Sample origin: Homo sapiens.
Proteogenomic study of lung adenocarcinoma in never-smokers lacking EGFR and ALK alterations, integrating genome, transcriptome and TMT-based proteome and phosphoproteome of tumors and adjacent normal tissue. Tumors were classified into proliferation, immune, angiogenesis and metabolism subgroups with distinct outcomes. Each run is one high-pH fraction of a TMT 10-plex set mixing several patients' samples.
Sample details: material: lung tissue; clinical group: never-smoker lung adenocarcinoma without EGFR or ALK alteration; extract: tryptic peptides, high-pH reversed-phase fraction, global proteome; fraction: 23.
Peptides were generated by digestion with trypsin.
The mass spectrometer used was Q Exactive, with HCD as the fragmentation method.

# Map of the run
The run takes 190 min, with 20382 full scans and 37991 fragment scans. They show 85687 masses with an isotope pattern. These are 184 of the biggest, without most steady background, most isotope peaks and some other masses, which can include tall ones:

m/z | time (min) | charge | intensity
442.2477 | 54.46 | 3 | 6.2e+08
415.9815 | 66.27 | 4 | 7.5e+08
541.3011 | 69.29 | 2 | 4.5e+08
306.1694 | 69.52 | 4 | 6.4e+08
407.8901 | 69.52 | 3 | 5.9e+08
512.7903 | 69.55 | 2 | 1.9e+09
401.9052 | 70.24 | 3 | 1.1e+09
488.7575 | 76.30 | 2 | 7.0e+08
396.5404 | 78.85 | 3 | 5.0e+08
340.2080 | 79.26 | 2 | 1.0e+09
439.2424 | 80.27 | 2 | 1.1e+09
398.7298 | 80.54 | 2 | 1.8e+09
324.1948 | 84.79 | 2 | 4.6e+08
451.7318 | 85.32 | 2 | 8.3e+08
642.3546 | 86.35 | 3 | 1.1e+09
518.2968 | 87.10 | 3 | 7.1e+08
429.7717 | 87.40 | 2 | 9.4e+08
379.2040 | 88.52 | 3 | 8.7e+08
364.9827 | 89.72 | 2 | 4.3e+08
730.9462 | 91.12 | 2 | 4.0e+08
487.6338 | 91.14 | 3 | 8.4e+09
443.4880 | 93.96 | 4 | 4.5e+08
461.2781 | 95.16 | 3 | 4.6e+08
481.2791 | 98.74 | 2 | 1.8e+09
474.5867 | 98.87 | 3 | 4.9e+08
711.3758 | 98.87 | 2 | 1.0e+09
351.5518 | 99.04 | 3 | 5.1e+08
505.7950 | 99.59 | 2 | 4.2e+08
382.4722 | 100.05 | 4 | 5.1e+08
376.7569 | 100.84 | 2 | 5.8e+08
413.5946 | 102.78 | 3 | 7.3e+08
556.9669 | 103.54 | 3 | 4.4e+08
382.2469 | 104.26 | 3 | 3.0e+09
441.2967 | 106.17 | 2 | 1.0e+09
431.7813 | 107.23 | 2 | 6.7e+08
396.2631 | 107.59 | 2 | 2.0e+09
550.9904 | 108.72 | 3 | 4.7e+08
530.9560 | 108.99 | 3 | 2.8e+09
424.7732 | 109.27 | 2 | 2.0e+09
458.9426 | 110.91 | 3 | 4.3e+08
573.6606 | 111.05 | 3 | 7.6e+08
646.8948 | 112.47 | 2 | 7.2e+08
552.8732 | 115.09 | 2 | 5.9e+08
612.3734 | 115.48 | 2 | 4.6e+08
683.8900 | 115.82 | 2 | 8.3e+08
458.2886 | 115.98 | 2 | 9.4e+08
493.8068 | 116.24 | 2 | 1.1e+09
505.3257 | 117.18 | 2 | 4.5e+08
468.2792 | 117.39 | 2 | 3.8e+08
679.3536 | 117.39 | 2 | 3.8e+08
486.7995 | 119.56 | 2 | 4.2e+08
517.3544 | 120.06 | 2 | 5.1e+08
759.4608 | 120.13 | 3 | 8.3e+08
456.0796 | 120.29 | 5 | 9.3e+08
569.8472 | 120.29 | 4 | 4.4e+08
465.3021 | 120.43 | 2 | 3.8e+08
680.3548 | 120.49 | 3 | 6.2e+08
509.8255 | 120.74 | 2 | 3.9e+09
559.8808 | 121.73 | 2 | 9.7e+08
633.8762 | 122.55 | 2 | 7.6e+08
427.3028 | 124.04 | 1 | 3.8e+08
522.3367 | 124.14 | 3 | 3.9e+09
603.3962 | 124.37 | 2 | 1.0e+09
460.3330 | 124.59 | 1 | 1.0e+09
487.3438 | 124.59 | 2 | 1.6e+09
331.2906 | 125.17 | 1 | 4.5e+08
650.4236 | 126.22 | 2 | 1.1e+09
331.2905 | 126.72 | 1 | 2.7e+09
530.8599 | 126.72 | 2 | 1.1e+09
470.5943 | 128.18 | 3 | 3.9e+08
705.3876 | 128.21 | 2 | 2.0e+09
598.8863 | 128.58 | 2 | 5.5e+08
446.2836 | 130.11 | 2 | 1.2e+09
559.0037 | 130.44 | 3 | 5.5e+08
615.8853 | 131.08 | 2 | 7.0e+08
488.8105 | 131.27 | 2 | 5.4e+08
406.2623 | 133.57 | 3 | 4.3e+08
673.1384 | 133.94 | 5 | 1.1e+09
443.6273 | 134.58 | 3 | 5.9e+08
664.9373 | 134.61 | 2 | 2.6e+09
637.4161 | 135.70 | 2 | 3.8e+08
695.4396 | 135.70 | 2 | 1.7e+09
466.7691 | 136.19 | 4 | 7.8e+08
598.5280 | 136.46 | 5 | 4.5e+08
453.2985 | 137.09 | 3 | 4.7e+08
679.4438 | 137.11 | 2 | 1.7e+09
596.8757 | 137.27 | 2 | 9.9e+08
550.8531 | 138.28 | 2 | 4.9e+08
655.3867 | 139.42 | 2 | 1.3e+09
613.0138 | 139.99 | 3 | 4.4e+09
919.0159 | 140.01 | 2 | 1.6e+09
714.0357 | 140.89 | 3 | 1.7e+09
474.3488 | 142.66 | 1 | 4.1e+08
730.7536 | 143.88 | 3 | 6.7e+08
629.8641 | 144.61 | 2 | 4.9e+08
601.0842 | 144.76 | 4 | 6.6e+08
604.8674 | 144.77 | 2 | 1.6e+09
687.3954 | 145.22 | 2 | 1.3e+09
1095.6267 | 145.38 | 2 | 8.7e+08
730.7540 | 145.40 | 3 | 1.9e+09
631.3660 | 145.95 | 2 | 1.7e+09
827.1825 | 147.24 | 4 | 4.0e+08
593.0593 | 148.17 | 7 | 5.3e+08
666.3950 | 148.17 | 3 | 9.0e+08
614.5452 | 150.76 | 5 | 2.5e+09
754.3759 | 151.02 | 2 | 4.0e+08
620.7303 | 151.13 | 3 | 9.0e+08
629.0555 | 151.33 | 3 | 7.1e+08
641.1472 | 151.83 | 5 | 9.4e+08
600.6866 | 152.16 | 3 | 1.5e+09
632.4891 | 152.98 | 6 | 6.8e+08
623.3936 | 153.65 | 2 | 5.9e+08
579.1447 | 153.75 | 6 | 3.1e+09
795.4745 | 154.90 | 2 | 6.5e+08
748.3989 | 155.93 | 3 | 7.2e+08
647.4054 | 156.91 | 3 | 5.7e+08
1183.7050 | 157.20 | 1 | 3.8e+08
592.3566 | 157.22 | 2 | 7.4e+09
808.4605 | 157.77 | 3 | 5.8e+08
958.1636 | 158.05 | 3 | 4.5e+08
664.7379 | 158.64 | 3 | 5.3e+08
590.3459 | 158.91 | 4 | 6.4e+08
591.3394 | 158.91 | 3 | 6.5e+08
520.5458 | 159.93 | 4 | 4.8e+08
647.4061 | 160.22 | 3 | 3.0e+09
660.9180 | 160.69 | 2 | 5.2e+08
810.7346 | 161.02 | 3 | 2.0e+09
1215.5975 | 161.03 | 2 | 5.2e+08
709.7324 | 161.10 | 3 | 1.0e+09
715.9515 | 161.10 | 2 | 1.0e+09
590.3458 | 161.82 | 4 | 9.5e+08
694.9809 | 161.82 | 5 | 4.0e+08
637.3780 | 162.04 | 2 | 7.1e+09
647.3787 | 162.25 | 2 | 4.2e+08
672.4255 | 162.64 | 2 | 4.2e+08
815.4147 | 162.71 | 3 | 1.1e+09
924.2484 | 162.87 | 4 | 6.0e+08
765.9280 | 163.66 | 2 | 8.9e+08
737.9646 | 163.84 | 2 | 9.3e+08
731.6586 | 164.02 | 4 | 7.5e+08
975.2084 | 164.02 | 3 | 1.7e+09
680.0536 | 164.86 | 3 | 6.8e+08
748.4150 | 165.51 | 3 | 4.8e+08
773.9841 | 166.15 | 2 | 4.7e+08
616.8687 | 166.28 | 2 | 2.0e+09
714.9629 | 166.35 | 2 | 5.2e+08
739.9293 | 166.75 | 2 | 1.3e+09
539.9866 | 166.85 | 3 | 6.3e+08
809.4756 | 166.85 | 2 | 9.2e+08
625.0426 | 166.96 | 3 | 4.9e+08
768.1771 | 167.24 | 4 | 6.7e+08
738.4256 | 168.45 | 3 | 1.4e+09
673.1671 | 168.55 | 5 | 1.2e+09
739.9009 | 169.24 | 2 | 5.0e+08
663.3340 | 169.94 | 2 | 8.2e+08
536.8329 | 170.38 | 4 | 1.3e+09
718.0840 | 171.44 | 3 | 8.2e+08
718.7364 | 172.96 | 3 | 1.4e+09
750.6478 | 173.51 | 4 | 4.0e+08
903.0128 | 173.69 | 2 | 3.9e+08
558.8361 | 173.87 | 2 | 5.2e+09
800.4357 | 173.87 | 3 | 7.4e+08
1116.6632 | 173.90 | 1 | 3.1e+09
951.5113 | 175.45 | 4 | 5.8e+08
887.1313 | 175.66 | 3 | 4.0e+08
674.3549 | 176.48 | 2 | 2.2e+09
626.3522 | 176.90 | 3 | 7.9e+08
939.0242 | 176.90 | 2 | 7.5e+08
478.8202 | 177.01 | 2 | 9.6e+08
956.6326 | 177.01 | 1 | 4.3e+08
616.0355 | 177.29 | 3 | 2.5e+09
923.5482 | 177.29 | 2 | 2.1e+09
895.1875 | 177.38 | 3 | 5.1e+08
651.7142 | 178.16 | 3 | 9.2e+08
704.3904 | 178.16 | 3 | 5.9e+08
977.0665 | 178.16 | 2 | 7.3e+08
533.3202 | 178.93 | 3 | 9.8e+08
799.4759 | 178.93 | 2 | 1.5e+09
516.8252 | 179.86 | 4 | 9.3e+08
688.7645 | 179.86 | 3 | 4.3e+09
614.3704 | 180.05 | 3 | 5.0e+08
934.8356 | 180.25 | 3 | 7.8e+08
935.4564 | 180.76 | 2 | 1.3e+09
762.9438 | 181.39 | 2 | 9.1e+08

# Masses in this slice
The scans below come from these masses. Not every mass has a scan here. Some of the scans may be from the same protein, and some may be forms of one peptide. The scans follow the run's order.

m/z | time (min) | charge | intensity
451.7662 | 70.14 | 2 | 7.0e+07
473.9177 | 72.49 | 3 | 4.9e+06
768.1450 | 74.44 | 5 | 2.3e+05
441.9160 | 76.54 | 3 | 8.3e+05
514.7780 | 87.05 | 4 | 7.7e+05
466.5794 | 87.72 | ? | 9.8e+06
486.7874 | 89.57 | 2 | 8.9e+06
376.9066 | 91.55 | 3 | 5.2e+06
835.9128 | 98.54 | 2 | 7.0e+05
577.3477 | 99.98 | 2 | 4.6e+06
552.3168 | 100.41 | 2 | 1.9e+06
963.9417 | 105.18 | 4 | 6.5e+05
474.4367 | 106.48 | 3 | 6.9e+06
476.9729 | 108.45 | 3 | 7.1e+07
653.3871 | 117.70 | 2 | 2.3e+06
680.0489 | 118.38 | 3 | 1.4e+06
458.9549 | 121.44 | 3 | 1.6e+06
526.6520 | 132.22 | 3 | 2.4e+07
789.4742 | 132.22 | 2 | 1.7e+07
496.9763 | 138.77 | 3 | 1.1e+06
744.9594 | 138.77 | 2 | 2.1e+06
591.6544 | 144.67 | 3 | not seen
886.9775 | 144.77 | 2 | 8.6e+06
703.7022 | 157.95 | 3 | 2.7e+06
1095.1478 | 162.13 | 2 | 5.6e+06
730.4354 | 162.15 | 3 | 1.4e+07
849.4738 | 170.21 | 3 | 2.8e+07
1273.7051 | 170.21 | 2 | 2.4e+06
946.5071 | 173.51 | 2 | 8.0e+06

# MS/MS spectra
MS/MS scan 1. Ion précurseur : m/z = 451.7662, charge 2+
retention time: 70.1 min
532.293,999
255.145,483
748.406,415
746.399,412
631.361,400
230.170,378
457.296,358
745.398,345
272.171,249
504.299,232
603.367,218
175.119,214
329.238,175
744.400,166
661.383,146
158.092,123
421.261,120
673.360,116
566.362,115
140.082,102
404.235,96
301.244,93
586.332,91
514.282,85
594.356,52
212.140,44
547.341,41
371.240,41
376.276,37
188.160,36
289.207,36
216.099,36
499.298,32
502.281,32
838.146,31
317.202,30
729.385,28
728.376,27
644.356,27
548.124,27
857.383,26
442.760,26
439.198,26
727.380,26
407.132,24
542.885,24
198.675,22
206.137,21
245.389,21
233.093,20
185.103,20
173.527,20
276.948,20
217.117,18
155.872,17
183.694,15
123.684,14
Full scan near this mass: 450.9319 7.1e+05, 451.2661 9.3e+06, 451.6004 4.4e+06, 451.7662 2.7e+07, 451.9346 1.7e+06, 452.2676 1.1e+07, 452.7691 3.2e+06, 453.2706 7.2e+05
Peptide call: none found

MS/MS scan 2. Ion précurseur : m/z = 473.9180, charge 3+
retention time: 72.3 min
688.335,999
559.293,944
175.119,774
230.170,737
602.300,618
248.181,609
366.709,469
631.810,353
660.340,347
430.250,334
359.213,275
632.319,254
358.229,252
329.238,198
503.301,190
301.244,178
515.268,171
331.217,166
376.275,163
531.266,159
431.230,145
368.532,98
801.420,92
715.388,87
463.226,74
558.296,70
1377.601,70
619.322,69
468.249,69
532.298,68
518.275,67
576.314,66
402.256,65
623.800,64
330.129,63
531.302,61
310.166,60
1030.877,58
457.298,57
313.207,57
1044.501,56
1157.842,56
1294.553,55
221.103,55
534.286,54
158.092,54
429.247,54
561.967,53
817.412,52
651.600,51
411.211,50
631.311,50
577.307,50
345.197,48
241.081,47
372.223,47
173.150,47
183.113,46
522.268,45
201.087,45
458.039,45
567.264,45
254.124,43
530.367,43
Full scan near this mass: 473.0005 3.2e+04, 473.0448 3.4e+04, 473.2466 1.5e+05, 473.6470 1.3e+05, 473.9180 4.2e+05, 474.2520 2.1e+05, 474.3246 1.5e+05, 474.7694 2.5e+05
Peptide call: (+229.16)-EAEEISSNRR
Match confidence: almost certain
From: Conserved oligomeric Golgi complex subunit 8 (COG8, Q96MW5)
Annotated peaks: 175.119 y1 +R, 331.217 y2 +R, 532.298 y4 +SN, 619.322 y5 +S, 310.166 y5(2+), 366.709 y6(2+) +I, 431.230 y7(2+) +E, 531.266 y9(2+) +AE, 359.213 b1 +(+229.16)-E, 430.250 b2 +A, 559.293 b3 +E, 688.335 b4 +E, 801.420 b5 +I, 158.092 y1-NH3, 313.207 y2-H2O, 515.268 y4-NH3, 602.300 y5-NH3, 715.388 y6-NH3, 1044.501 y9-NH3, 522.268 y9-H2O(2+), 402.256 a2, 531.302 a3, 660.340 a4, 201.087 internal AE, 330.129 internal AEE, 230.170 intact tag

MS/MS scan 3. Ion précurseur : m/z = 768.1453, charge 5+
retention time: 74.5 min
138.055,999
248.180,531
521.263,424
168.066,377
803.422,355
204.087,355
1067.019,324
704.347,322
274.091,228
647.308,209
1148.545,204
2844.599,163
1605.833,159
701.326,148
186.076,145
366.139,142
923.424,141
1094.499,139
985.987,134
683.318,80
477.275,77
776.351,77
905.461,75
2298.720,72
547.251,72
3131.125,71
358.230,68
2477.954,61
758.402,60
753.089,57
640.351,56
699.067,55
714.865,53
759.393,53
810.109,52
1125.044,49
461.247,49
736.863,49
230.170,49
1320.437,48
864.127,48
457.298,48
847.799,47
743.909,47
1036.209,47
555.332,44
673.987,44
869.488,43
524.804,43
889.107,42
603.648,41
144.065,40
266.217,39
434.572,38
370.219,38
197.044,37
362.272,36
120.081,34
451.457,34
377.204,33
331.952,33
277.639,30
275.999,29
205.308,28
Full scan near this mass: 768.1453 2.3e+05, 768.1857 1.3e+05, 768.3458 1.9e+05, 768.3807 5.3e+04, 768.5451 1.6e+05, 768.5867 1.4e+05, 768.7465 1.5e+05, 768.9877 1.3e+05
Peptide call: none found

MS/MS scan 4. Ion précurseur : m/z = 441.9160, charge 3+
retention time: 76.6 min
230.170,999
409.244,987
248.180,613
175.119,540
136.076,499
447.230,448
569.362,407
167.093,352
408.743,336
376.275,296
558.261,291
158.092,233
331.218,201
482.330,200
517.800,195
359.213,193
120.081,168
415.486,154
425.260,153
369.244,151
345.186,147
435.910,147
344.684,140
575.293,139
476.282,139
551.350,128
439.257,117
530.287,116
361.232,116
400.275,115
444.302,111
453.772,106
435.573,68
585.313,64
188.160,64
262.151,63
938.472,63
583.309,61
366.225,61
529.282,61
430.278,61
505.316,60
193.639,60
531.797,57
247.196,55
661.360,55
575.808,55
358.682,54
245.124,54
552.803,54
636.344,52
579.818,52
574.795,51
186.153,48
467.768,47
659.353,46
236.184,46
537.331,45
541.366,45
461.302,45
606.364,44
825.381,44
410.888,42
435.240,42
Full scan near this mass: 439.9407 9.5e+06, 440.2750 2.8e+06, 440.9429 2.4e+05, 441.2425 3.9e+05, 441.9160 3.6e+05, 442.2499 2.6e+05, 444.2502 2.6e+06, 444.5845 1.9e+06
Peptide call: (+229.16)-RLSYQGQSR
Match confidence: almost certain
From: Specifically androgen-regulated gene protein (SARG, Q9BW04)
Annotated peaks: 175.119 y1 +R, 262.151 y2 +S, 447.230 y4 +GQ, 575.293 y5 +Q, 825.381 y7 +SY, 938.472 y8 +L, 193.639 b1(2+) +(+229.16)-R, 439.257 b5(2+), 467.768 b6(2+) +G, 531.797 b7(2+) +Q, 158.092 y1-NH3, 245.124 y2-NH3, 558.261 y5-NH3, 482.330 b2-NH3, 569.362 b3-NH3, 366.225 b4-H2O(2+), 435.910 prec-H2O(3+), 136.076 immonium Y, 230.170 intact tag

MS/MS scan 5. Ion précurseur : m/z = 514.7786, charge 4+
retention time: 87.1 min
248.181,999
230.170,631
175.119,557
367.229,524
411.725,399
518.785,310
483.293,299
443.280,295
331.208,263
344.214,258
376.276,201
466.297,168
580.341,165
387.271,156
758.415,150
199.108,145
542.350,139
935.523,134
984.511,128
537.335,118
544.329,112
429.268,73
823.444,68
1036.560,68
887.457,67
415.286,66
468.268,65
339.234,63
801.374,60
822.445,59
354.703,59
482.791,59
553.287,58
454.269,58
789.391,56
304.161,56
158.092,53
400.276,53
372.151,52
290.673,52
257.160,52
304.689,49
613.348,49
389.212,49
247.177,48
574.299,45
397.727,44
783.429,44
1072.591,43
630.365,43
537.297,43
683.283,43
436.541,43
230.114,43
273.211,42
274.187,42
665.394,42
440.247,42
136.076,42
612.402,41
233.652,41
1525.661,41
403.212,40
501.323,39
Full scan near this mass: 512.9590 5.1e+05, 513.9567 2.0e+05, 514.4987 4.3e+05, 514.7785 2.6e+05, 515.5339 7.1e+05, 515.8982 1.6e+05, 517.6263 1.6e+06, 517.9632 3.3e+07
Peptide call: (+229.16)-NVHQNIHPENQELVR
Match confidence: almost certain
From: E3 ubiquitin-protein ligase RNF170 (RNF170, Q96K19)
Annotated peaks: 175.119 y1 +R, 274.187 y2 +V, 387.271 y3 +L, 758.415 y6 +NQE, 887.457 y7 +E, 984.511 y8 +P, 344.214 b1 +(+229.16)-N, 443.280 b2 +V, 580.341 b3 +H, 290.673 b3(2+), 354.703 b4(2+) +Q, 822.445 b5 +N, 411.725 b5(2+), 935.523 b6 +I, 468.268 b6(2+), 1072.591 b7 +H, 158.092 y1-NH3, 257.160 y2-NH3, 403.212 b5-NH3(2+), 415.286 a2, 372.151 internal ENQ, 230.170 intact tag

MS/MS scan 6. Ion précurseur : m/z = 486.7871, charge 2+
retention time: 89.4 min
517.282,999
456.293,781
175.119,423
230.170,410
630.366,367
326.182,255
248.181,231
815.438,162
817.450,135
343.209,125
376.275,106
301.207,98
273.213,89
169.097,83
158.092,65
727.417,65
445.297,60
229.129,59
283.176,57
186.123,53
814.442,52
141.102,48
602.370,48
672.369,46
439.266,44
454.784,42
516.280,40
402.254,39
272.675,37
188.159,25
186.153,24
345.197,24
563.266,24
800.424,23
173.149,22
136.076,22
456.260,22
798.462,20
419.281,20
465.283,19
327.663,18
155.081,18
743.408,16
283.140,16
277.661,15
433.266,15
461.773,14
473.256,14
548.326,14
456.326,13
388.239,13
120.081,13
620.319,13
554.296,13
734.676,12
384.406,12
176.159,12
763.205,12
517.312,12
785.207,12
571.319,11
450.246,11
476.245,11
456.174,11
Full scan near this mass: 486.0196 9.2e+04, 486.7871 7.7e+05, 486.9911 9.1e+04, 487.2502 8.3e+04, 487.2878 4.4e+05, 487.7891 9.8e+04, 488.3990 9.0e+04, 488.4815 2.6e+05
Peptide call: (+229.16)-ATDLPAR
Match confidence: almost certain
From: Regulating synaptic membrane exocytosis protein 1 (RIMS1, Q86UR5)
Annotated peaks: 175.119 y1 +R, 343.209 y3 +PA, 456.293 y4 +L, 571.319 y5 +D, 672.369 y6 +T, 301.207 b1 +(+229.16)-A, 402.254 b2 +T, 517.282 b3 +D, 630.366 b4 +L, 727.417 b5 +P, 798.462 b6 +A, 158.092 y1-NH3, 229.129 y2-NH3, 326.182 y3-NH3, 439.266 y4-NH3, 554.296 y5-NH3, 273.213 a1, 602.370 a4, 141.102 internal PA-CO, 169.097 internal PA, 230.170 intact tag

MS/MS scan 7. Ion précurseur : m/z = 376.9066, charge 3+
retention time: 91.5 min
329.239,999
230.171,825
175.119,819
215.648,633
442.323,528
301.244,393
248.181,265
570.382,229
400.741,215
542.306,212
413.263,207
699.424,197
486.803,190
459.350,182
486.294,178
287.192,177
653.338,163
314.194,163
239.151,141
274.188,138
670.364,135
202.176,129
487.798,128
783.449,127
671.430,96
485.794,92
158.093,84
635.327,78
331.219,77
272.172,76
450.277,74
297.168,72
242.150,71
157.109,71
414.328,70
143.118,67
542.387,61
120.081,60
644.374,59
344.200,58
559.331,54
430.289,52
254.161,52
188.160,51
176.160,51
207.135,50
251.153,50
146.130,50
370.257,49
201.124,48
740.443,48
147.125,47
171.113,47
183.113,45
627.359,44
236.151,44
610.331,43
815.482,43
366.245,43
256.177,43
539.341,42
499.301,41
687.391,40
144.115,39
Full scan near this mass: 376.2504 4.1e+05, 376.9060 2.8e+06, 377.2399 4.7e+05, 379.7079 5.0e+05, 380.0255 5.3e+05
Peptide call: (+229.16)-VLQEVRR
Match confidence: almost certain
From: Thiol S-methyltransferase TMT1B (TMT1B, Q6UX53)
Annotated peaks: 175.119 y1 +R, 331.219 y2 +R, 430.289 y3 +V, 215.648 y3(2+), 559.331 y4 +E, 687.391 y5 +Q, 344.200 y5(2+), 400.741 y6(2+) +L, 329.239 b1 +(+229.16)-V, 442.323 b2 +L, 570.382 b3 +Q, 699.424 b4 +E, 157.109 y1-H2O, 158.093 y1-NH3, 314.194 y2-NH3, 413.263 y3-NH3, 207.135 y3-NH3(2+), 542.306 y4-NH3, 670.364 y5-NH3, 783.449 y6-NH3, 301.244 a1, 414.328 a2, 542.387 a3, 671.430 a4, 242.150 internal LQ, 256.177 internal VR, 230.171 intact tag

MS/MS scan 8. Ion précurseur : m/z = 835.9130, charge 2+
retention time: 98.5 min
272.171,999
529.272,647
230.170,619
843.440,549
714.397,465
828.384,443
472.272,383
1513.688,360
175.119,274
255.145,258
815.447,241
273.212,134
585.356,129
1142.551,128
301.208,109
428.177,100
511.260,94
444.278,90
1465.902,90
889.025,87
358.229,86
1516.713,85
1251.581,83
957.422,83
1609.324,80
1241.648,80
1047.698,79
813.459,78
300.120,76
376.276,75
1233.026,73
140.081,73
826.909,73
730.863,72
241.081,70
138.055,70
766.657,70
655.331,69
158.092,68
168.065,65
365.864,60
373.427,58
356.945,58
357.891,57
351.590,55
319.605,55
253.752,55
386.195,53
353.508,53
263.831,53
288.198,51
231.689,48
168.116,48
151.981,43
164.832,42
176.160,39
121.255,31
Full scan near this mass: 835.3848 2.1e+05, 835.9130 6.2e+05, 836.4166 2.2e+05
Peptide call: (+229.16)-AGNLEEPSDQEPR
Match confidence: almost certain
From: UBX domain-containing protein 10 (UBXN10, Q96LJ8)
Annotated peaks: 175.119 y1 +R, 272.171 y2 +P, 529.272 y4 +QE, 828.384 y7 +PSD, 957.422 y8 +E, 301.208 b1 +(+229.16)-A, 358.229 b2 +G, 472.272 b3 +N, 585.356 b4 +L, 714.397 b5 +E, 843.440 b6 +E, 1142.551 b9 +PSD, 158.092 y1-NH3, 255.145 y2-NH3, 511.260 y4-H2O, 273.212 a1, 444.278 a3, 815.447 a6, 826.909 prec-H2O(2+), 300.120 internal PSD, 428.177 internal PSDQ, 230.170 intact tag

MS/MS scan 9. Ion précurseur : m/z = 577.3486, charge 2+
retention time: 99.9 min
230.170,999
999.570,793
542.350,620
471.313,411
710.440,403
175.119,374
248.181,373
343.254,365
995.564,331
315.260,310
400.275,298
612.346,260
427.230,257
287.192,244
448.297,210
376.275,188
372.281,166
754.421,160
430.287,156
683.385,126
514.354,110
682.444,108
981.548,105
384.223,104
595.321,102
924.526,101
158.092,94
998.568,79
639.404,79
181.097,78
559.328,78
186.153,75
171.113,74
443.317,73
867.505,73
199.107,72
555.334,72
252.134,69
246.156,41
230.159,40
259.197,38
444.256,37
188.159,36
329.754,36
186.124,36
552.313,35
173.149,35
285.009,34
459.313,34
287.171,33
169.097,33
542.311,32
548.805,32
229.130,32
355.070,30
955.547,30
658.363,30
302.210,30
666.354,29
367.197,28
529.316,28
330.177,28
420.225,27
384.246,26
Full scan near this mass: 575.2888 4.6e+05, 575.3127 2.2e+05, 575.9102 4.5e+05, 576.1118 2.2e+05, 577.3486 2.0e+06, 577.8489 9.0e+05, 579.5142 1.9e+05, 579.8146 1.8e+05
Peptide call: (+229.16)-GLAAPAPTAR
Match confidence: almost certain
From: Myeloid cell nuclear differentiation antigen (MNDA, P41218)
Annotated peaks: 175.119 y1 +R, 246.156 y2 +A, 444.256 y4 +PT, 612.346 y6 +PA, 683.385 y7 +A, 754.421 y8 +A, 867.505 y9 +L, 287.192 b1 +(+229.16)-G, 400.275 b2 +L, 471.313 b3 +A, 542.350 b4 +A, 639.404 b5 +P, 710.440 b6 +A, 158.092 y1-NH3, 229.130 y2-NH3, 330.177 y3-NH3, 427.230 y4-NH3, 595.321 y6-NH3, 666.354 y7-NH3, 259.197 a1, 372.281 a2, 443.317 a3, 514.354 a4, 682.444 a6, 169.097 internal AP, 171.113 internal PT-CO, 181.097 internal PT-H2O, 199.107 internal PT, 367.197 internal PAPT, 230.170 intact tag

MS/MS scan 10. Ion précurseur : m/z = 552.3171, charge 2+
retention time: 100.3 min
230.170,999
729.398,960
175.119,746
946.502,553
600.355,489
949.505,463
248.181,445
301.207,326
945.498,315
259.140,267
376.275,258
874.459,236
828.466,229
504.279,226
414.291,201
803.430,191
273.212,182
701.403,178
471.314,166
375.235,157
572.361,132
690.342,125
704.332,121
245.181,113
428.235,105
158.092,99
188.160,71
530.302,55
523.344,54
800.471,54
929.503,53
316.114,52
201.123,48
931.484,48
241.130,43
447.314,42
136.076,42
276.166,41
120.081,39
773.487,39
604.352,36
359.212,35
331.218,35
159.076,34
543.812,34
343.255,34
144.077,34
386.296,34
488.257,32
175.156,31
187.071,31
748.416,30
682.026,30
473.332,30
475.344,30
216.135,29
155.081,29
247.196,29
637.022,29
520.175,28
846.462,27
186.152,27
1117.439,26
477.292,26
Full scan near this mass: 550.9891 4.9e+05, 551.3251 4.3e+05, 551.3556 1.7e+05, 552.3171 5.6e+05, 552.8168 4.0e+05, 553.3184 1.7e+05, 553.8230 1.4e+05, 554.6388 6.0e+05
Peptide call: (+229.16)-ALGEEVTR
Match confidence: almost certain
From: Spectrin beta chain, non-erythrocytic 2 (SPTBN2, O15020)
Annotated peaks: 175.119 y1 +R, 276.166 y2 +T, 375.235 y3 +V, 504.279 y4 +E, 690.342 y6 +GE, 803.430 y7 +L, 301.207 b1 +(+229.16)-A, 414.291 b2 +L, 471.314 b3 +G, 600.355 b4 +E, 729.398 b5 +E, 828.466 b6 +V, 158.092 y1-NH3, 259.140 y2-NH3, 273.212 a1, 386.296 a2, 572.361 a4, 701.403 a5, 800.471 a6, 159.076 internal GE-CO, 187.071 internal GE, 201.123 internal VT, 316.114 internal GEE, 230.170 intact tag

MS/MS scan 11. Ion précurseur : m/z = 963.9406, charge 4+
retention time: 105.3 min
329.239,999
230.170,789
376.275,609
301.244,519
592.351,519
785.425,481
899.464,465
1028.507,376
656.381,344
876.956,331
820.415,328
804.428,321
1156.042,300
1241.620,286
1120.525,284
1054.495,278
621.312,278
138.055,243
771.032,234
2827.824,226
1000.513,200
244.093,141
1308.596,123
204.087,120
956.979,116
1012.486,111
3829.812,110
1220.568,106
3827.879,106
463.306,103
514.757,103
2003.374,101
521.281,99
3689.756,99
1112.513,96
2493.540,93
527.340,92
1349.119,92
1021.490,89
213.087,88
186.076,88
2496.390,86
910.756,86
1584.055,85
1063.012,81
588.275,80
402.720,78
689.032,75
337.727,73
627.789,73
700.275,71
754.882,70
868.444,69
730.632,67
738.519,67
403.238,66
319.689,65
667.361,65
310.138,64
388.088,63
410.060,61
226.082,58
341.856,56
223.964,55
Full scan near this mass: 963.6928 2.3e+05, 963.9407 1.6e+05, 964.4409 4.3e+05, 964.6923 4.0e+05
Peptide call: (+229.16)-VPTEENEM(+15.99)SSEADM(+15.99)EC(+57.02)LNQRPPENPDTDK(+229.16)
Match confidence: almost certain
From: Heat shock protein 105 kDa (HSPH1, Q92598)
Annotated peaks: 376.275 y1 +K(+229.16), 592.351 y3 +TD, 804.428 y5 +PD, 402.720 y5(2+), 1241.620 y9, 621.312 y9(2+), 820.415 y12(2+) +NQR, 876.956 y13(2+) +L, 956.979 y14(2+) +C(+57.02), 1021.490 y15(2+) +E, 329.239 b1 +(+229.16)-V, 527.340 b3 +PT, 656.381 b4 +E, 785.425 b5 +E, 899.464 b6 +N, 1028.507 b7 +E, 754.882 y11-NH3(2+), 868.444 y13-NH3(2+), 1012.486 y15-H2O(2+), 301.244 a1, 1000.513 a7, 213.087 internal PD, 226.082 internal EN-H2O, 244.093 internal EN, 700.275 internal PTEENE, 230.170 intact tag

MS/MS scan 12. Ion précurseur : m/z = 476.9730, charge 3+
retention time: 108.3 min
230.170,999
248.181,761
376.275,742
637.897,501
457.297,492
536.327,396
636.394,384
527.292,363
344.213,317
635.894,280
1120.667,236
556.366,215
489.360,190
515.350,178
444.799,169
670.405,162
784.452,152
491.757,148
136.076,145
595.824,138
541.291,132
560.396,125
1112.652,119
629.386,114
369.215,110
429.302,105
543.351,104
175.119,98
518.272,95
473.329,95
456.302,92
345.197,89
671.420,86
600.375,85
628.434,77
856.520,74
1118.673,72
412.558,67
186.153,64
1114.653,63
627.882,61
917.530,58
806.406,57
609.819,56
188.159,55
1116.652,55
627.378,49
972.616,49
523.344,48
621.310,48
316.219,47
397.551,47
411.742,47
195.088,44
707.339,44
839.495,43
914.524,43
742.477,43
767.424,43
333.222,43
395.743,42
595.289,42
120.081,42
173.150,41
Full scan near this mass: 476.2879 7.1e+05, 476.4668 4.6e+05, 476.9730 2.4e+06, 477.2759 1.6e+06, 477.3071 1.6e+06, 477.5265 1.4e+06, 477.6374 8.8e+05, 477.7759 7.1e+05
Peptide call: (+229.16)-NLVNNLRK(+229.16)
Match confidence: almost certain
From: Myeloid cell nuclear differentiation antigen (MNDA, P41218)
Annotated peaks: 376.275 y1 +K(+229.16), 972.616 y6, 543.351 y7(2+) +L, 344.213 b1 +(+229.16)-N, 457.297 b2 +L, 556.366 b3 +V, 670.405 b4 +N, 784.452 b5 +N, 515.350 y2-NH3, 628.434 y3-NH3, 742.477 y4-NH3, 856.520 y5-NH3, 767.424 b5-NH3, 316.219 a1, 429.302 a2, 230.170 intact tag

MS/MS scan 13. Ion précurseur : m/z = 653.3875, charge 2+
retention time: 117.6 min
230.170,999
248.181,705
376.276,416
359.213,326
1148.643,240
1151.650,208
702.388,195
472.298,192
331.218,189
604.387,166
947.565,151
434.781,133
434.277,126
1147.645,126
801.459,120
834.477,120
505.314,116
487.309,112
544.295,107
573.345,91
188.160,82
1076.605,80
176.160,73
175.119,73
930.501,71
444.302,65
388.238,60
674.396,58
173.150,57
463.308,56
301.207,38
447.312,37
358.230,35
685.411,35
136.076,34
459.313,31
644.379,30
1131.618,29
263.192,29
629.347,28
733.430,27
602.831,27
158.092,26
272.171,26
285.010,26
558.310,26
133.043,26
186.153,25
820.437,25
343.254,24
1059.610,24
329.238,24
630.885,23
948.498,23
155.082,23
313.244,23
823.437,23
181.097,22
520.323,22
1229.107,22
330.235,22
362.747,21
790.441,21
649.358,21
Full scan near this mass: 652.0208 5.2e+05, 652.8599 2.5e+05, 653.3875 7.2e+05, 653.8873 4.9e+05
Peptide call: (+229.16)-ELTEVEK(+229.16)
Match confidence: highly likely
Runners-up: (+229.16)-EITEVEK(+229.16), less likely
Mass alone cannot separate the I and L versions.
From: Kinesin-like protein KIF13A (KIF13A, Q9H1H9) (or a close relative)
Annotated peaks (top candidate): 376.276 y1 +K(+229.16), 505.314 y2 +E, 604.387 y3 +V, 733.430 y4 +E, 834.477 y5 +T, 947.565 y6 +L, 359.213 b1 +(+229.16)-E, 472.298 b2 +L, 573.345 b3 +T, 702.388 b4 +E, 801.459 b5 +V, 930.501 b6 +E, 487.309 y2-H2O, 331.218 a1, 444.302 a2, 674.396 a4, 644.379 prec-H2O(2+), 230.170 intact tag

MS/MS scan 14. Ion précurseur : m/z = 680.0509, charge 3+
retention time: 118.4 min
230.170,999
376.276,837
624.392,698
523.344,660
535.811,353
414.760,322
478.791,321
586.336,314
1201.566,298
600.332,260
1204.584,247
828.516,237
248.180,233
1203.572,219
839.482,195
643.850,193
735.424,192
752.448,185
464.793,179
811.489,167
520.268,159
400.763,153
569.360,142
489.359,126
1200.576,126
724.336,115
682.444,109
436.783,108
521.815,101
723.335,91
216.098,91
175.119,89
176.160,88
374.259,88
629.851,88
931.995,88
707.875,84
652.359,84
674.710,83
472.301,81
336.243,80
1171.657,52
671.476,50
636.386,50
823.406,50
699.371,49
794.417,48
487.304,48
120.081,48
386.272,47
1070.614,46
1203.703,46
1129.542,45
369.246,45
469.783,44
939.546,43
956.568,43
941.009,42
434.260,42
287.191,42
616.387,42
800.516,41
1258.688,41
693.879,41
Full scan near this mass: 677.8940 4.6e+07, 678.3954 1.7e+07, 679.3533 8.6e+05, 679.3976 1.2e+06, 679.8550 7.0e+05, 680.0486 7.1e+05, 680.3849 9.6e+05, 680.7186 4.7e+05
Peptide call: (+229.16)-RISLEQNESQTFK(+229.16)
Match confidence: almost certain
From: Kinesin-like protein KIF13A (KIF13A, Q9H1H9)
Annotated peaks: 376.276 y1 +K(+229.16), 523.344 y2 +F, 624.392 y3 +T, 752.448 y4 +Q, 839.482 y5 +S, 386.272 b1 +(+229.16)-R, 828.516 b5, 414.760 b5(2+), 956.568 b6 +Q, 478.791 b6(2+), 1070.614 b7 +N, 535.811 b7(2+), 600.332 b8(2+) +E, 643.850 b9(2+) +S, 707.875 b10(2+) +Q, 735.424 y4-NH3, 569.360 b3-NH3, 682.444 b4-NH3, 811.489 b5-NH3, 939.546 b6-NH3, 469.783 b6-H2O(2+), 699.371 b10-NH3(2+), 800.516 a5, 216.098 internal SQ, 120.081 immonium F, 230.170 intact tag

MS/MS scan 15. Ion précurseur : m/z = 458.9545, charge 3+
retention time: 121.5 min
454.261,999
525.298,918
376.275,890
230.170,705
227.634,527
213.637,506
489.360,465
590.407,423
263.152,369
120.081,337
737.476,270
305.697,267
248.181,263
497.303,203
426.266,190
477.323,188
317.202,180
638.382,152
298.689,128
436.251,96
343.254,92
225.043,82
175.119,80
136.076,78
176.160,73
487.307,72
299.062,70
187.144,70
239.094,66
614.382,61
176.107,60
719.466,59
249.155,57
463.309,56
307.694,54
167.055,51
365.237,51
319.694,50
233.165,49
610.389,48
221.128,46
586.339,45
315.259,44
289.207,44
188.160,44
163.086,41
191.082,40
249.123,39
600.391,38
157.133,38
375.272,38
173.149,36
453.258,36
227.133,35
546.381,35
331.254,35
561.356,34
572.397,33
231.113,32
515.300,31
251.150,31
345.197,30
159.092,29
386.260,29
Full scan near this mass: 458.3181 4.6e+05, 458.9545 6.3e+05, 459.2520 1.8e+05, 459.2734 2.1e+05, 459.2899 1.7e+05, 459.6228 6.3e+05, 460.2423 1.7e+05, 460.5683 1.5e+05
Peptide call: (+229.16)-SHAIFTIK(+229.16)
Match confidence: almost certain
From: Kinesin-like protein KIF16B (KIF16B, Q96L93)
Annotated peaks: 376.275 y1 +K(+229.16), 489.360 y2 +I, 590.407 y3 +T, 737.476 y4 +F, 317.202 b1 +(+229.16)-S, 454.261 b2 +H, 227.634 b2(2+), 525.298 b3 +A, 263.152 b3(2+), 638.382 b4 +I, 319.694 b4(2+), 572.397 y3-H2O, 719.466 y4-H2O, 436.251 b2-H2O, 289.207 a1, 426.266 a2, 497.303 a3, 610.389 a4, 221.128 internal FT-CO, 231.113 internal FT-H2O, 249.123 internal FT, 120.081 immonium F, 230.170 intact tag

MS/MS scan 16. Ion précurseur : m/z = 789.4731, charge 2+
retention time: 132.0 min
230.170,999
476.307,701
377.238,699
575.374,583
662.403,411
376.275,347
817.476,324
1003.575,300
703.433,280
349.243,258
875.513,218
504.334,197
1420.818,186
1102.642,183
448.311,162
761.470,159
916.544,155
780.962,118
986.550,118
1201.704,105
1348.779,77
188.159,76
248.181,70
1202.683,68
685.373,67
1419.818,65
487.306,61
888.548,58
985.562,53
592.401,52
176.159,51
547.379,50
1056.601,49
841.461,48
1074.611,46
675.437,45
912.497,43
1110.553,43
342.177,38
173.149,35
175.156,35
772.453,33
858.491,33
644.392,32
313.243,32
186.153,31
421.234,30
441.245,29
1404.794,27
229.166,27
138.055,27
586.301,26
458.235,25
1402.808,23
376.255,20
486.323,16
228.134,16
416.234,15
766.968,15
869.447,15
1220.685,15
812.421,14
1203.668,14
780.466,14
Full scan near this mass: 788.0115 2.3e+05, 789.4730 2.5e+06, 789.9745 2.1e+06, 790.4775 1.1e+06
Peptide call: (+229.16)-FVVQNVSAQK(+229.16)
Match confidence: almost certain
From: Heat shock protein 105 kDa (HSPH1, Q92598)
Annotated peaks: 376.275 y1 +K(+229.16), 504.334 y2 +Q, 662.403 y4 +SA, 761.470 y5 +V, 875.513 y6 +N, 1102.642 y8 +VQ, 1201.704 y9 +V, 377.238 b1 +(+229.16)-F, 476.307 b2 +V, 575.374 b3 +V, 703.433 b4 +Q, 817.476 b5 +N, 916.544 b6 +V, 1003.575 b7 +S, 1074.611 b8 +A, 486.323 y2-H2O, 487.306 y2-NH3, 644.392 y4-H2O, 858.491 y6-NH3, 985.562 b7-H2O, 986.550 b7-NH3, 1056.601 b8-H2O, 349.243 a1, 448.311 a2, 547.379 a3, 675.437 a4, 888.548 a6, 780.466 prec-H2O(2+), 780.962 prec-NH3(2+), 228.134 internal VQ, 342.177 internal VQN, 441.245 internal VVQN, 230.170 intact tag

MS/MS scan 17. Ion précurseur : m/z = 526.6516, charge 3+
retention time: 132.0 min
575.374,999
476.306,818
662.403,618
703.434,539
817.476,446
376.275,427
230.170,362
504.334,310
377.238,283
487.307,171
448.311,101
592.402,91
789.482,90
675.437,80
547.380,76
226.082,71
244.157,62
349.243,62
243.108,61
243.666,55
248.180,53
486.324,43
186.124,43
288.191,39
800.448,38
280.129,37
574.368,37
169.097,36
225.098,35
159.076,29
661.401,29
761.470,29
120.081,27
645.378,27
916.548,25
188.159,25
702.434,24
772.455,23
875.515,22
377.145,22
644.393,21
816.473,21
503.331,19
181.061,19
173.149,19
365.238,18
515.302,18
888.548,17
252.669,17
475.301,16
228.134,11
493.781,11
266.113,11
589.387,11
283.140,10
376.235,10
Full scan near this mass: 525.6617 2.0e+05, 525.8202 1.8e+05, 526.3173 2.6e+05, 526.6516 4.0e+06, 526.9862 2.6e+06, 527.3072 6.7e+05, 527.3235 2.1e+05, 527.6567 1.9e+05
Same neutral mass as scan 16, in a different charge state and at about the same time. Recurring here: scan 16's b4, b5, b6, y1, y2, y4, y5 and y6.
Peptide call: (+229.16)-FVVQNVSAQK(+229.16)
Match confidence: almost certain
From: Heat shock protein 105 kDa (HSPH1, Q92598)
Annotated peaks: 376.275 y1 +K(+229.16), 504.334 y2 +Q, 252.669 y2(2+), 288.191 y3(2+) +A, 662.403 y4 +S, 761.470 y5 +V, 875.515 y6 +N, 377.238 b1 +(+229.16)-F, 476.306 b2 +V, 575.374 b3 +V, 703.434 b4 +Q, 817.476 b5 +N, 916.548 b6 +V, 486.324 y2-H2O, 487.307 y2-NH3, 244.157 y2-NH3(2+), 644.393 y4-H2O, 645.378 y4-NH3, 493.781 y7-NH3(2+), 800.448 b5-NH3, 349.243 a1, 448.311 a2, 547.380 a3, 675.437 a4, 789.482 a5, 888.548 a6, 159.076 internal SA, 228.134 internal VQ, 243.108 internal QN, 120.081 immonium F, 230.170 intact tag

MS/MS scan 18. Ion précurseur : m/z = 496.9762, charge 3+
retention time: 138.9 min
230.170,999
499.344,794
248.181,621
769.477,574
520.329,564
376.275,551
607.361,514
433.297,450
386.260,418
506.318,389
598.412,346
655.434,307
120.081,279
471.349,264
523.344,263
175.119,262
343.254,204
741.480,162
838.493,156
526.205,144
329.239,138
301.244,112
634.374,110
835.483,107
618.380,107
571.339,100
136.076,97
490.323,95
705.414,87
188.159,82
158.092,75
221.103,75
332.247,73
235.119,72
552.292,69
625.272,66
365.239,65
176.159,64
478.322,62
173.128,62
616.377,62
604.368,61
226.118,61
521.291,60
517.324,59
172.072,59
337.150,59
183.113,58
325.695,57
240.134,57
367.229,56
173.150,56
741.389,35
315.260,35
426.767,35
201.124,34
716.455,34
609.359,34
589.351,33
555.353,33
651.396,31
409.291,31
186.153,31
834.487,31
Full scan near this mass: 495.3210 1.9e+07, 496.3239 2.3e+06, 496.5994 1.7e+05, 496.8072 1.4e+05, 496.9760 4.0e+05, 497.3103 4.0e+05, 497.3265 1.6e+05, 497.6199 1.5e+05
Peptide call: (+229.16)-VGIVGNLSSGK(+229.16)
Match confidence: almost certain
From: Arf-GAP with GTPase, ANK repeat and PH domain-containing protein 3 (AGAP3, Q96P47)
Annotated peaks: 376.275 y1 +K(+229.16), 433.297 y2 +G, 520.329 y3 +S, 607.361 y4 +S, 834.487 y6 +NL, 329.239 b1 +(+229.16)-V, 386.260 b2 +G, 499.344 b3 +I, 598.412 b4 +V, 655.434 b5 +G, 769.477 b6 +N, 589.351 y4-H2O, 301.244 a1, 471.349 a3, 741.480 a6, 172.072 internal GN, 173.128 internal LS-CO, 183.113 internal LS-H2O, 201.124 internal LS, 230.170 intact tag

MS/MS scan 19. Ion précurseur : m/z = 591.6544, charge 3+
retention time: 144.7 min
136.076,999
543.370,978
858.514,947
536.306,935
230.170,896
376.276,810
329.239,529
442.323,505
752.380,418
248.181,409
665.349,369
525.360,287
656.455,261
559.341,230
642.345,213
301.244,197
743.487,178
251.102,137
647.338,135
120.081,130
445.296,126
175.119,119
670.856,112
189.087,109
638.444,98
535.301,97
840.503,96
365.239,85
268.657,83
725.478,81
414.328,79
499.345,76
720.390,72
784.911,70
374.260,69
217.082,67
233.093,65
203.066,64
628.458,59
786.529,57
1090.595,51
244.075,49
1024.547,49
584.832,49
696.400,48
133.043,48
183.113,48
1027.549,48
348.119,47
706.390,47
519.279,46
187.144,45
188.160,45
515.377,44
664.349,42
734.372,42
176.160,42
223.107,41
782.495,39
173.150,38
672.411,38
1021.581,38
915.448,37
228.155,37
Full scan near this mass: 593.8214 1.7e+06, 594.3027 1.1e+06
Peptide call: (+229.16)-VITISDYSEC(+57.02)K(+229.16)
Match confidence: almost certain
From: Myeloid cell nuclear differentiation antigen (MNDA, P41218)
Annotated peaks: 376.276 y1 +K(+229.16), 536.306 y2 +C(+57.02), 268.657 y2(2+), 665.349 y3 +E, 752.380 y4 +S, 915.448 y5 +Y, 329.239 b1 +(+229.16)-V, 442.323 b2 +I, 543.370 b3 +T, 656.455 b4 +I, 743.487 b5 +S, 858.514 b6 +D, 1021.581 b7 +Y, 519.279 y2-NH3, 647.338 y3-H2O, 734.372 y4-H2O, 525.360 b3-H2O, 638.444 b4-H2O, 725.478 b5-H2O, 840.503 b6-H2O, 1090.595 b8-H2O, 301.244 a1, 414.328 a2, 515.377 a3, 628.458 a4, 189.087 internal SE-CO, 203.066 internal SD, 217.082 internal SE, 223.107 internal YS-CO, 233.093 internal YS-H2O, 251.102 internal YS, 133.043 immonium C(cam), 136.076 immonium Y, 230.170 intact tag

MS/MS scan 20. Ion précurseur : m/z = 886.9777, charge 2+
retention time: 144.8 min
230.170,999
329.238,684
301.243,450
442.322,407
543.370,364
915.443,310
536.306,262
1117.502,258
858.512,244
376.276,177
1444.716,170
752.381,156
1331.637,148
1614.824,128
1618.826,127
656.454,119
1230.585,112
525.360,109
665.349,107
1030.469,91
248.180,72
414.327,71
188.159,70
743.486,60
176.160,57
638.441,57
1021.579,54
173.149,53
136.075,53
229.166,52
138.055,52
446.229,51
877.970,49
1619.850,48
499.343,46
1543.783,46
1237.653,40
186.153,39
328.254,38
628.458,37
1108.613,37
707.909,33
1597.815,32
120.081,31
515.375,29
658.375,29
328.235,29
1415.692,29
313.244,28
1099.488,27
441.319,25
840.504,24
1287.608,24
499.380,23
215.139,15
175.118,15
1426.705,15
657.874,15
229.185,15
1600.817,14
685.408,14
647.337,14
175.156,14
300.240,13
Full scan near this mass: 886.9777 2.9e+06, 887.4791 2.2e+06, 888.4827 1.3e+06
Same neutral mass as scan 19, at another charge and at about the same time. Shared peaks include that scan's b5, b6, b7, y1, y2, y3, y4 and y5.
Peptide call: (+229.16)-VITISDYSEC(+57.02)K(+229.16)
Match confidence: almost certain
From: Myeloid cell nuclear differentiation antigen (MNDA, P41218)
Annotated peaks: 376.276 y1 +K(+229.16), 536.306 y2 +C(+57.02), 665.349 y3 +E, 752.381 y4 +S, 915.443 y5 +Y, 1030.469 y6 +D, 1117.502 y7 +S, 1230.585 y8 +I, 1331.637 y9 +T, 1444.716 y10 +I, 329.238 b1 +(+229.16)-V, 442.322 b2 +I, 543.370 b3 +T, 656.454 b4 +I, 743.486 b5 +S, 858.512 b6 +D, 1021.579 b7 +Y, 1108.613 b8 +S, 1237.653 b9 +E, 647.337 y3-H2O, 1099.488 y7-H2O, 1426.705 y10-H2O, 525.360 b3-H2O, 638.441 b4-H2O, 840.504 b6-H2O, 301.243 a1, 414.327 a2, 515.375 a3, 628.458 a4, 877.970 prec-H2O(2+), 215.139 internal IT, 136.075 immonium Y, 230.170 intact tag

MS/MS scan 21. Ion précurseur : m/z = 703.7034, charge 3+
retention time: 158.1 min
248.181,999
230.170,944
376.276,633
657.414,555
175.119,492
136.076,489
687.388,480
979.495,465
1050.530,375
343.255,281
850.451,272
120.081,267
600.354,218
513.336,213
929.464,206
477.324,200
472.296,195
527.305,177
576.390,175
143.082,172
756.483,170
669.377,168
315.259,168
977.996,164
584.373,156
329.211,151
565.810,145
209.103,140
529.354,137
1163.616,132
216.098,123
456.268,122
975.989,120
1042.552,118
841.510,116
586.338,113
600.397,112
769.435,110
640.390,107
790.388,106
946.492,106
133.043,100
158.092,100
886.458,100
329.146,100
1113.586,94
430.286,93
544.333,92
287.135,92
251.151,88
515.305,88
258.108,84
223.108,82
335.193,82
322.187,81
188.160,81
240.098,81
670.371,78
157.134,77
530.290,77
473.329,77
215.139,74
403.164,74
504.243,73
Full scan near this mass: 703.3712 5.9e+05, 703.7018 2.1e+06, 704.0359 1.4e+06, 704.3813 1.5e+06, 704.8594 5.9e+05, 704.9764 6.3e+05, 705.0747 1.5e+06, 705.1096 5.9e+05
Peptide call: (+229.16)-LEQSYEALC(+57.02)ELAAARR
Match confidence: almost certain
From: Spectrin beta chain, non-erythrocytic 2 (SPTBN2, O15020)
Annotated peaks: 175.119 y1 +R, 544.333 y5, 657.414 y6 +L, 329.211 y6(2+), 946.492 y8 +C(+57.02)E, 530.290 y9(2+) +L, 565.810 y10(2+) +A, 343.255 b1 +(+229.16)-L, 472.296 b2 +E, 600.354 b3 +Q, 687.388 b4 +S, 850.451 b5 +Y, 979.495 b6 +E, 1050.530 b7 +A, 1163.616 b8 +L, 158.092 y1-NH3, 456.268 y4-NH3, 527.305 y5-NH3, 640.390 y6-NH3, 769.435 y7-NH3, 929.464 y8-NH3, 1042.552 y9-NH3, 1113.586 y10-NH3, 669.377 b4-H2O, 315.259 a1, 143.082 internal AA, 216.098 internal QS, 240.098 internal EQ-H2O, 258.108 internal EQ, 403.164 internal LC(+57.02)E, 133.043 immonium C(cam), 136.076 immonium Y, 230.170 intact tag
Probably co-isolated: (+229.16)-ISVAGVTSSNVGYLAHAIHQVTK(+229.16) (4+), giving 376.276 y1, 430.286 b2, 477.324 y2, 529.354 b3, 576.390 y3, 756.483 b6, 841.510 y5

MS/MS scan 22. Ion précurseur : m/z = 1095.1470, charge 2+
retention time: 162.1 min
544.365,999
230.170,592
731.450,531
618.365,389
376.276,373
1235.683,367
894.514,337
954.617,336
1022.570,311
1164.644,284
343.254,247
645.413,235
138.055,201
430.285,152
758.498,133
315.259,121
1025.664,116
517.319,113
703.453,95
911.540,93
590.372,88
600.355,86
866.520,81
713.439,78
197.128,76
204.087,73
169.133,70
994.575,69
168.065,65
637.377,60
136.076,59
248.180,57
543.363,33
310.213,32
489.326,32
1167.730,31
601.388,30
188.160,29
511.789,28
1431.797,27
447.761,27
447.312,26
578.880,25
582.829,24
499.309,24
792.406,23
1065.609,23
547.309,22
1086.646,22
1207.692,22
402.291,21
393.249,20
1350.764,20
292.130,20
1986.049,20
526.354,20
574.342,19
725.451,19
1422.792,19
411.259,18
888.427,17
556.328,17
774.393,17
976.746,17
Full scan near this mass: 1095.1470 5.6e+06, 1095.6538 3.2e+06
Peptide call: (+229.16)-ISSTLYQAAAPVLTPAK(+229.16)
Match confidence: almost certain
From: Dolichyl-diphosphooligosaccharide--protein glycosyltransferase subunit KCP2 (KRTCAP2, Q8N6L1)
Annotated peaks: 376.276 y1 +K(+229.16), 447.312 y2 +A, 544.365 y3 +P, 645.413 y4 +T, 758.498 y5 +L, 954.617 y7 +PV, 1025.664 y8 +A, 1167.730 y10 +AA, 343.254 b1 +(+229.16)-I, 430.285 b2 +S, 517.319 b3 +S, 618.365 b4 +T, 731.450 b5 +L, 894.514 b6 +Y, 1022.570 b7 +Q, 1164.644 b9 +AA, 1235.683 b10 +A, 1431.797 b12 +PV, 526.354 y3-H2O, 499.309 b3-H2O, 600.355 b4-H2O, 713.439 b5-H2O, 315.259 a1, 402.291 a2, 489.326 a3, 590.372 a4, 703.453 a5, 866.520 a6, 994.575 a7, 1207.692 a10, 1086.646 prec-NH3(2+), 169.133 internal PV-CO, 197.128 internal PV, 292.130 internal YQ, 310.213 internal PVL, 411.259 internal PVLT, 136.076 immonium Y, 230.170 intact tag

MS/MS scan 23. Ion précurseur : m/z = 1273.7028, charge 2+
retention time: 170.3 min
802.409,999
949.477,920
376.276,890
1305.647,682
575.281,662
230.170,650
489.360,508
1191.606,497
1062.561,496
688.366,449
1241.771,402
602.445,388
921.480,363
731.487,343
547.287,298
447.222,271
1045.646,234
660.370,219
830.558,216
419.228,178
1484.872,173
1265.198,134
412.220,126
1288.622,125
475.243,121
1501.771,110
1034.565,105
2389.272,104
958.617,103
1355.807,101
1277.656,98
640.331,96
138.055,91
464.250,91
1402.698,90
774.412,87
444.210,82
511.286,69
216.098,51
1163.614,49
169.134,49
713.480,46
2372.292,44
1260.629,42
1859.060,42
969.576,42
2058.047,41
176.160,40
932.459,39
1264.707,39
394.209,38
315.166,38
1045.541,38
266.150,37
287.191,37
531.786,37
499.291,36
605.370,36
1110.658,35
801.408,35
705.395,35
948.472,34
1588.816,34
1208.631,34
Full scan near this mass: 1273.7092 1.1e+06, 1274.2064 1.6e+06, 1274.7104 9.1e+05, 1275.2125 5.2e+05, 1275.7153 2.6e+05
Peptide call: (+229.16)-GC(+57.02)QLNFIENPVSQVEILK(+229.16)
Match confidence: almost certain
From: Integrin beta-6 (ITGB6, P18564)
Annotated peaks: 376.276 y1 +K(+229.16), 489.360 y2 +L, 602.445 y3 +I, 731.487 y4 +E, 830.558 y5 +V, 958.617 y6 +Q, 1045.646 y7 +S, 1241.771 y9 +PV, 1355.807 y10 +N, 1859.060 y14, 287.191 b1 +(+229.16)-G, 447.222 b2 +C(+57.02), 575.281 b3 +Q, 688.366 b4 +L, 802.409 b5 +N, 949.477 b6 +F, 1062.561 b7 +I, 1191.606 b8 +E, 1305.647 b9 +N, 1402.698 b10 +P, 1501.771 b11 +V, 2058.047 b16, 713.480 y4-H2O, 932.459 b6-NH3, 1045.541 b7-NH3, 1288.622 b9-NH3, 419.228 a2, 547.287 a3, 660.370 a4, 774.412 a5, 921.480 a6, 1034.565 a7, 1163.614 a8, 1277.656 a9, 1264.707 prec-H2O(2+), 1265.198 prec-NH3(2+), 216.098 internal SQ, 315.166 internal VSQ, 412.220 internal PVSQ, 444.210 internal SQVE, 511.286 internal PVSQV, 640.331 internal PVSQVE, 230.170 intact tag

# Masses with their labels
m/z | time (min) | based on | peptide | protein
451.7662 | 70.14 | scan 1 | unlabelled | -
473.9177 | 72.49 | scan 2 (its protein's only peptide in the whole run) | (+229.16)-EAEEISSNRR | COG8 (rests on one peptide)
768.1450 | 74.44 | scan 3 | unlabelled | -
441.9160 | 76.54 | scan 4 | (+229.16)-RLSYQGQSR | SARG
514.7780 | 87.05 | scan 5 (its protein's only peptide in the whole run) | (+229.16)-NVHQNIHPENQELVR | RNF170 (rests on one peptide)
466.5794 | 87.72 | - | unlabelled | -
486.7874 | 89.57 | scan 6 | (+229.16)-ATDLPAR | RIMS1
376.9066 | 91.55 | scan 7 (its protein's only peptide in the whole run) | (+229.16)-VLQEVRR | TMT1B (rests on one peptide)
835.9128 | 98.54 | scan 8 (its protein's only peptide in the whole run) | (+229.16)-AGNLEEPSDQEPR | UBXN10 (rests on one peptide)
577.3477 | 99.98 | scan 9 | (+229.16)-GLAAPAPTAR | MNDA
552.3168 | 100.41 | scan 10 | (+229.16)-ALGEEVTR | SPTBN2
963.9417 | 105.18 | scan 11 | (+229.16)-VPTEENEM(+15.99)SSEADM(+15.99)EC(+57.02)LNQRPPENPDTDK(+229.16) | HSPH1
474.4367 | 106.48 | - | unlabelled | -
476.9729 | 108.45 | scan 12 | (+229.16)-NLVNNLRK(+229.16) | MNDA
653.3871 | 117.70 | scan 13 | (+229.16)-ELTEVEK(+229.16) | KIF13A (or a close relative)
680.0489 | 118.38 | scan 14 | (+229.16)-RISLEQNESQTFK(+229.16) | KIF13A
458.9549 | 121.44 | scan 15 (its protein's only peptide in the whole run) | (+229.16)-SHAIFTIK(+229.16) | KIF16B (rests on one peptide)
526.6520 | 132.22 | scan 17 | (+229.16)-FVVQNVSAQK(+229.16) | HSPH1
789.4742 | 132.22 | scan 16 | (+229.16)-FVVQNVSAQK(+229.16) | HSPH1
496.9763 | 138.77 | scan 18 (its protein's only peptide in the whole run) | (+229.16)-VGIVGNLSSGK(+229.16) | AGAP3 (rests on one peptide)
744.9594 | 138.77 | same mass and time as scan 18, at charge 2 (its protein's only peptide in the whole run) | (+229.16)-VGIVGNLSSGK(+229.16) | AGAP3 (rests on one peptide)
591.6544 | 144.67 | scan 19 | (+229.16)-VITISDYSEC(+57.02)K(+229.16) | MNDA
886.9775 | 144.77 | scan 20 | (+229.16)-VITISDYSEC(+57.02)K(+229.16) | MNDA
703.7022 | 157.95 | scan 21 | (+229.16)-LEQSYEALC(+57.02)ELAAARR | SPTBN2
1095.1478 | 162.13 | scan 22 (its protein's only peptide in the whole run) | (+229.16)-ISSTLYQAAAPVLTPAK(+229.16) | KRTCAP2 (rests on one peptide)
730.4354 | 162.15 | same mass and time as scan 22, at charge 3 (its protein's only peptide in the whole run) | (+229.16)-ISSTLYQAAAPVLTPAK(+229.16) | KRTCAP2 (rests on one peptide)
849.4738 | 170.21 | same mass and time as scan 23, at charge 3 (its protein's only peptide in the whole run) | (+229.16)-GC(+57.02)QLNFIENPVSQVEILK(+229.16) | ITGB6 (rests on one peptide)
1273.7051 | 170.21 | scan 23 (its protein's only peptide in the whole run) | (+229.16)-GC(+57.02)QLNFIENPVSQVEILK(+229.16) | ITGB6 (rests on one peptide)
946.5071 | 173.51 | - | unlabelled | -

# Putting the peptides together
- Scans 9, 12, 19 and 20: 3 peptides of Myeloid cell nuclear differentiation antigen (MNDA, P41218). These scans cover residues 77-84, 110-119 and 265-275 of its 407 residues.
- Scans 10 and 21: 2 peptides of Spectrin beta chain, non-erythrocytic 2 (SPTBN2, O15020). These scans cover residues 619-634 and 1126-1133 of its 2390 residues.
- Scans 11, 16 and 17: 2 peptides of Heat shock protein 105 kDa (HSPH1, Q92598). These scans cover residues 462-471 and 501-529 of its 858 residues.
- Scans 13 and 14: 2 peptides of Kinesin-like protein KIF13A (KIF13A, Q9H1H9). These scans cover residues 132-144 and 1651-1657 of its 1805 residues. 1 of the peptides could also come from a close relative.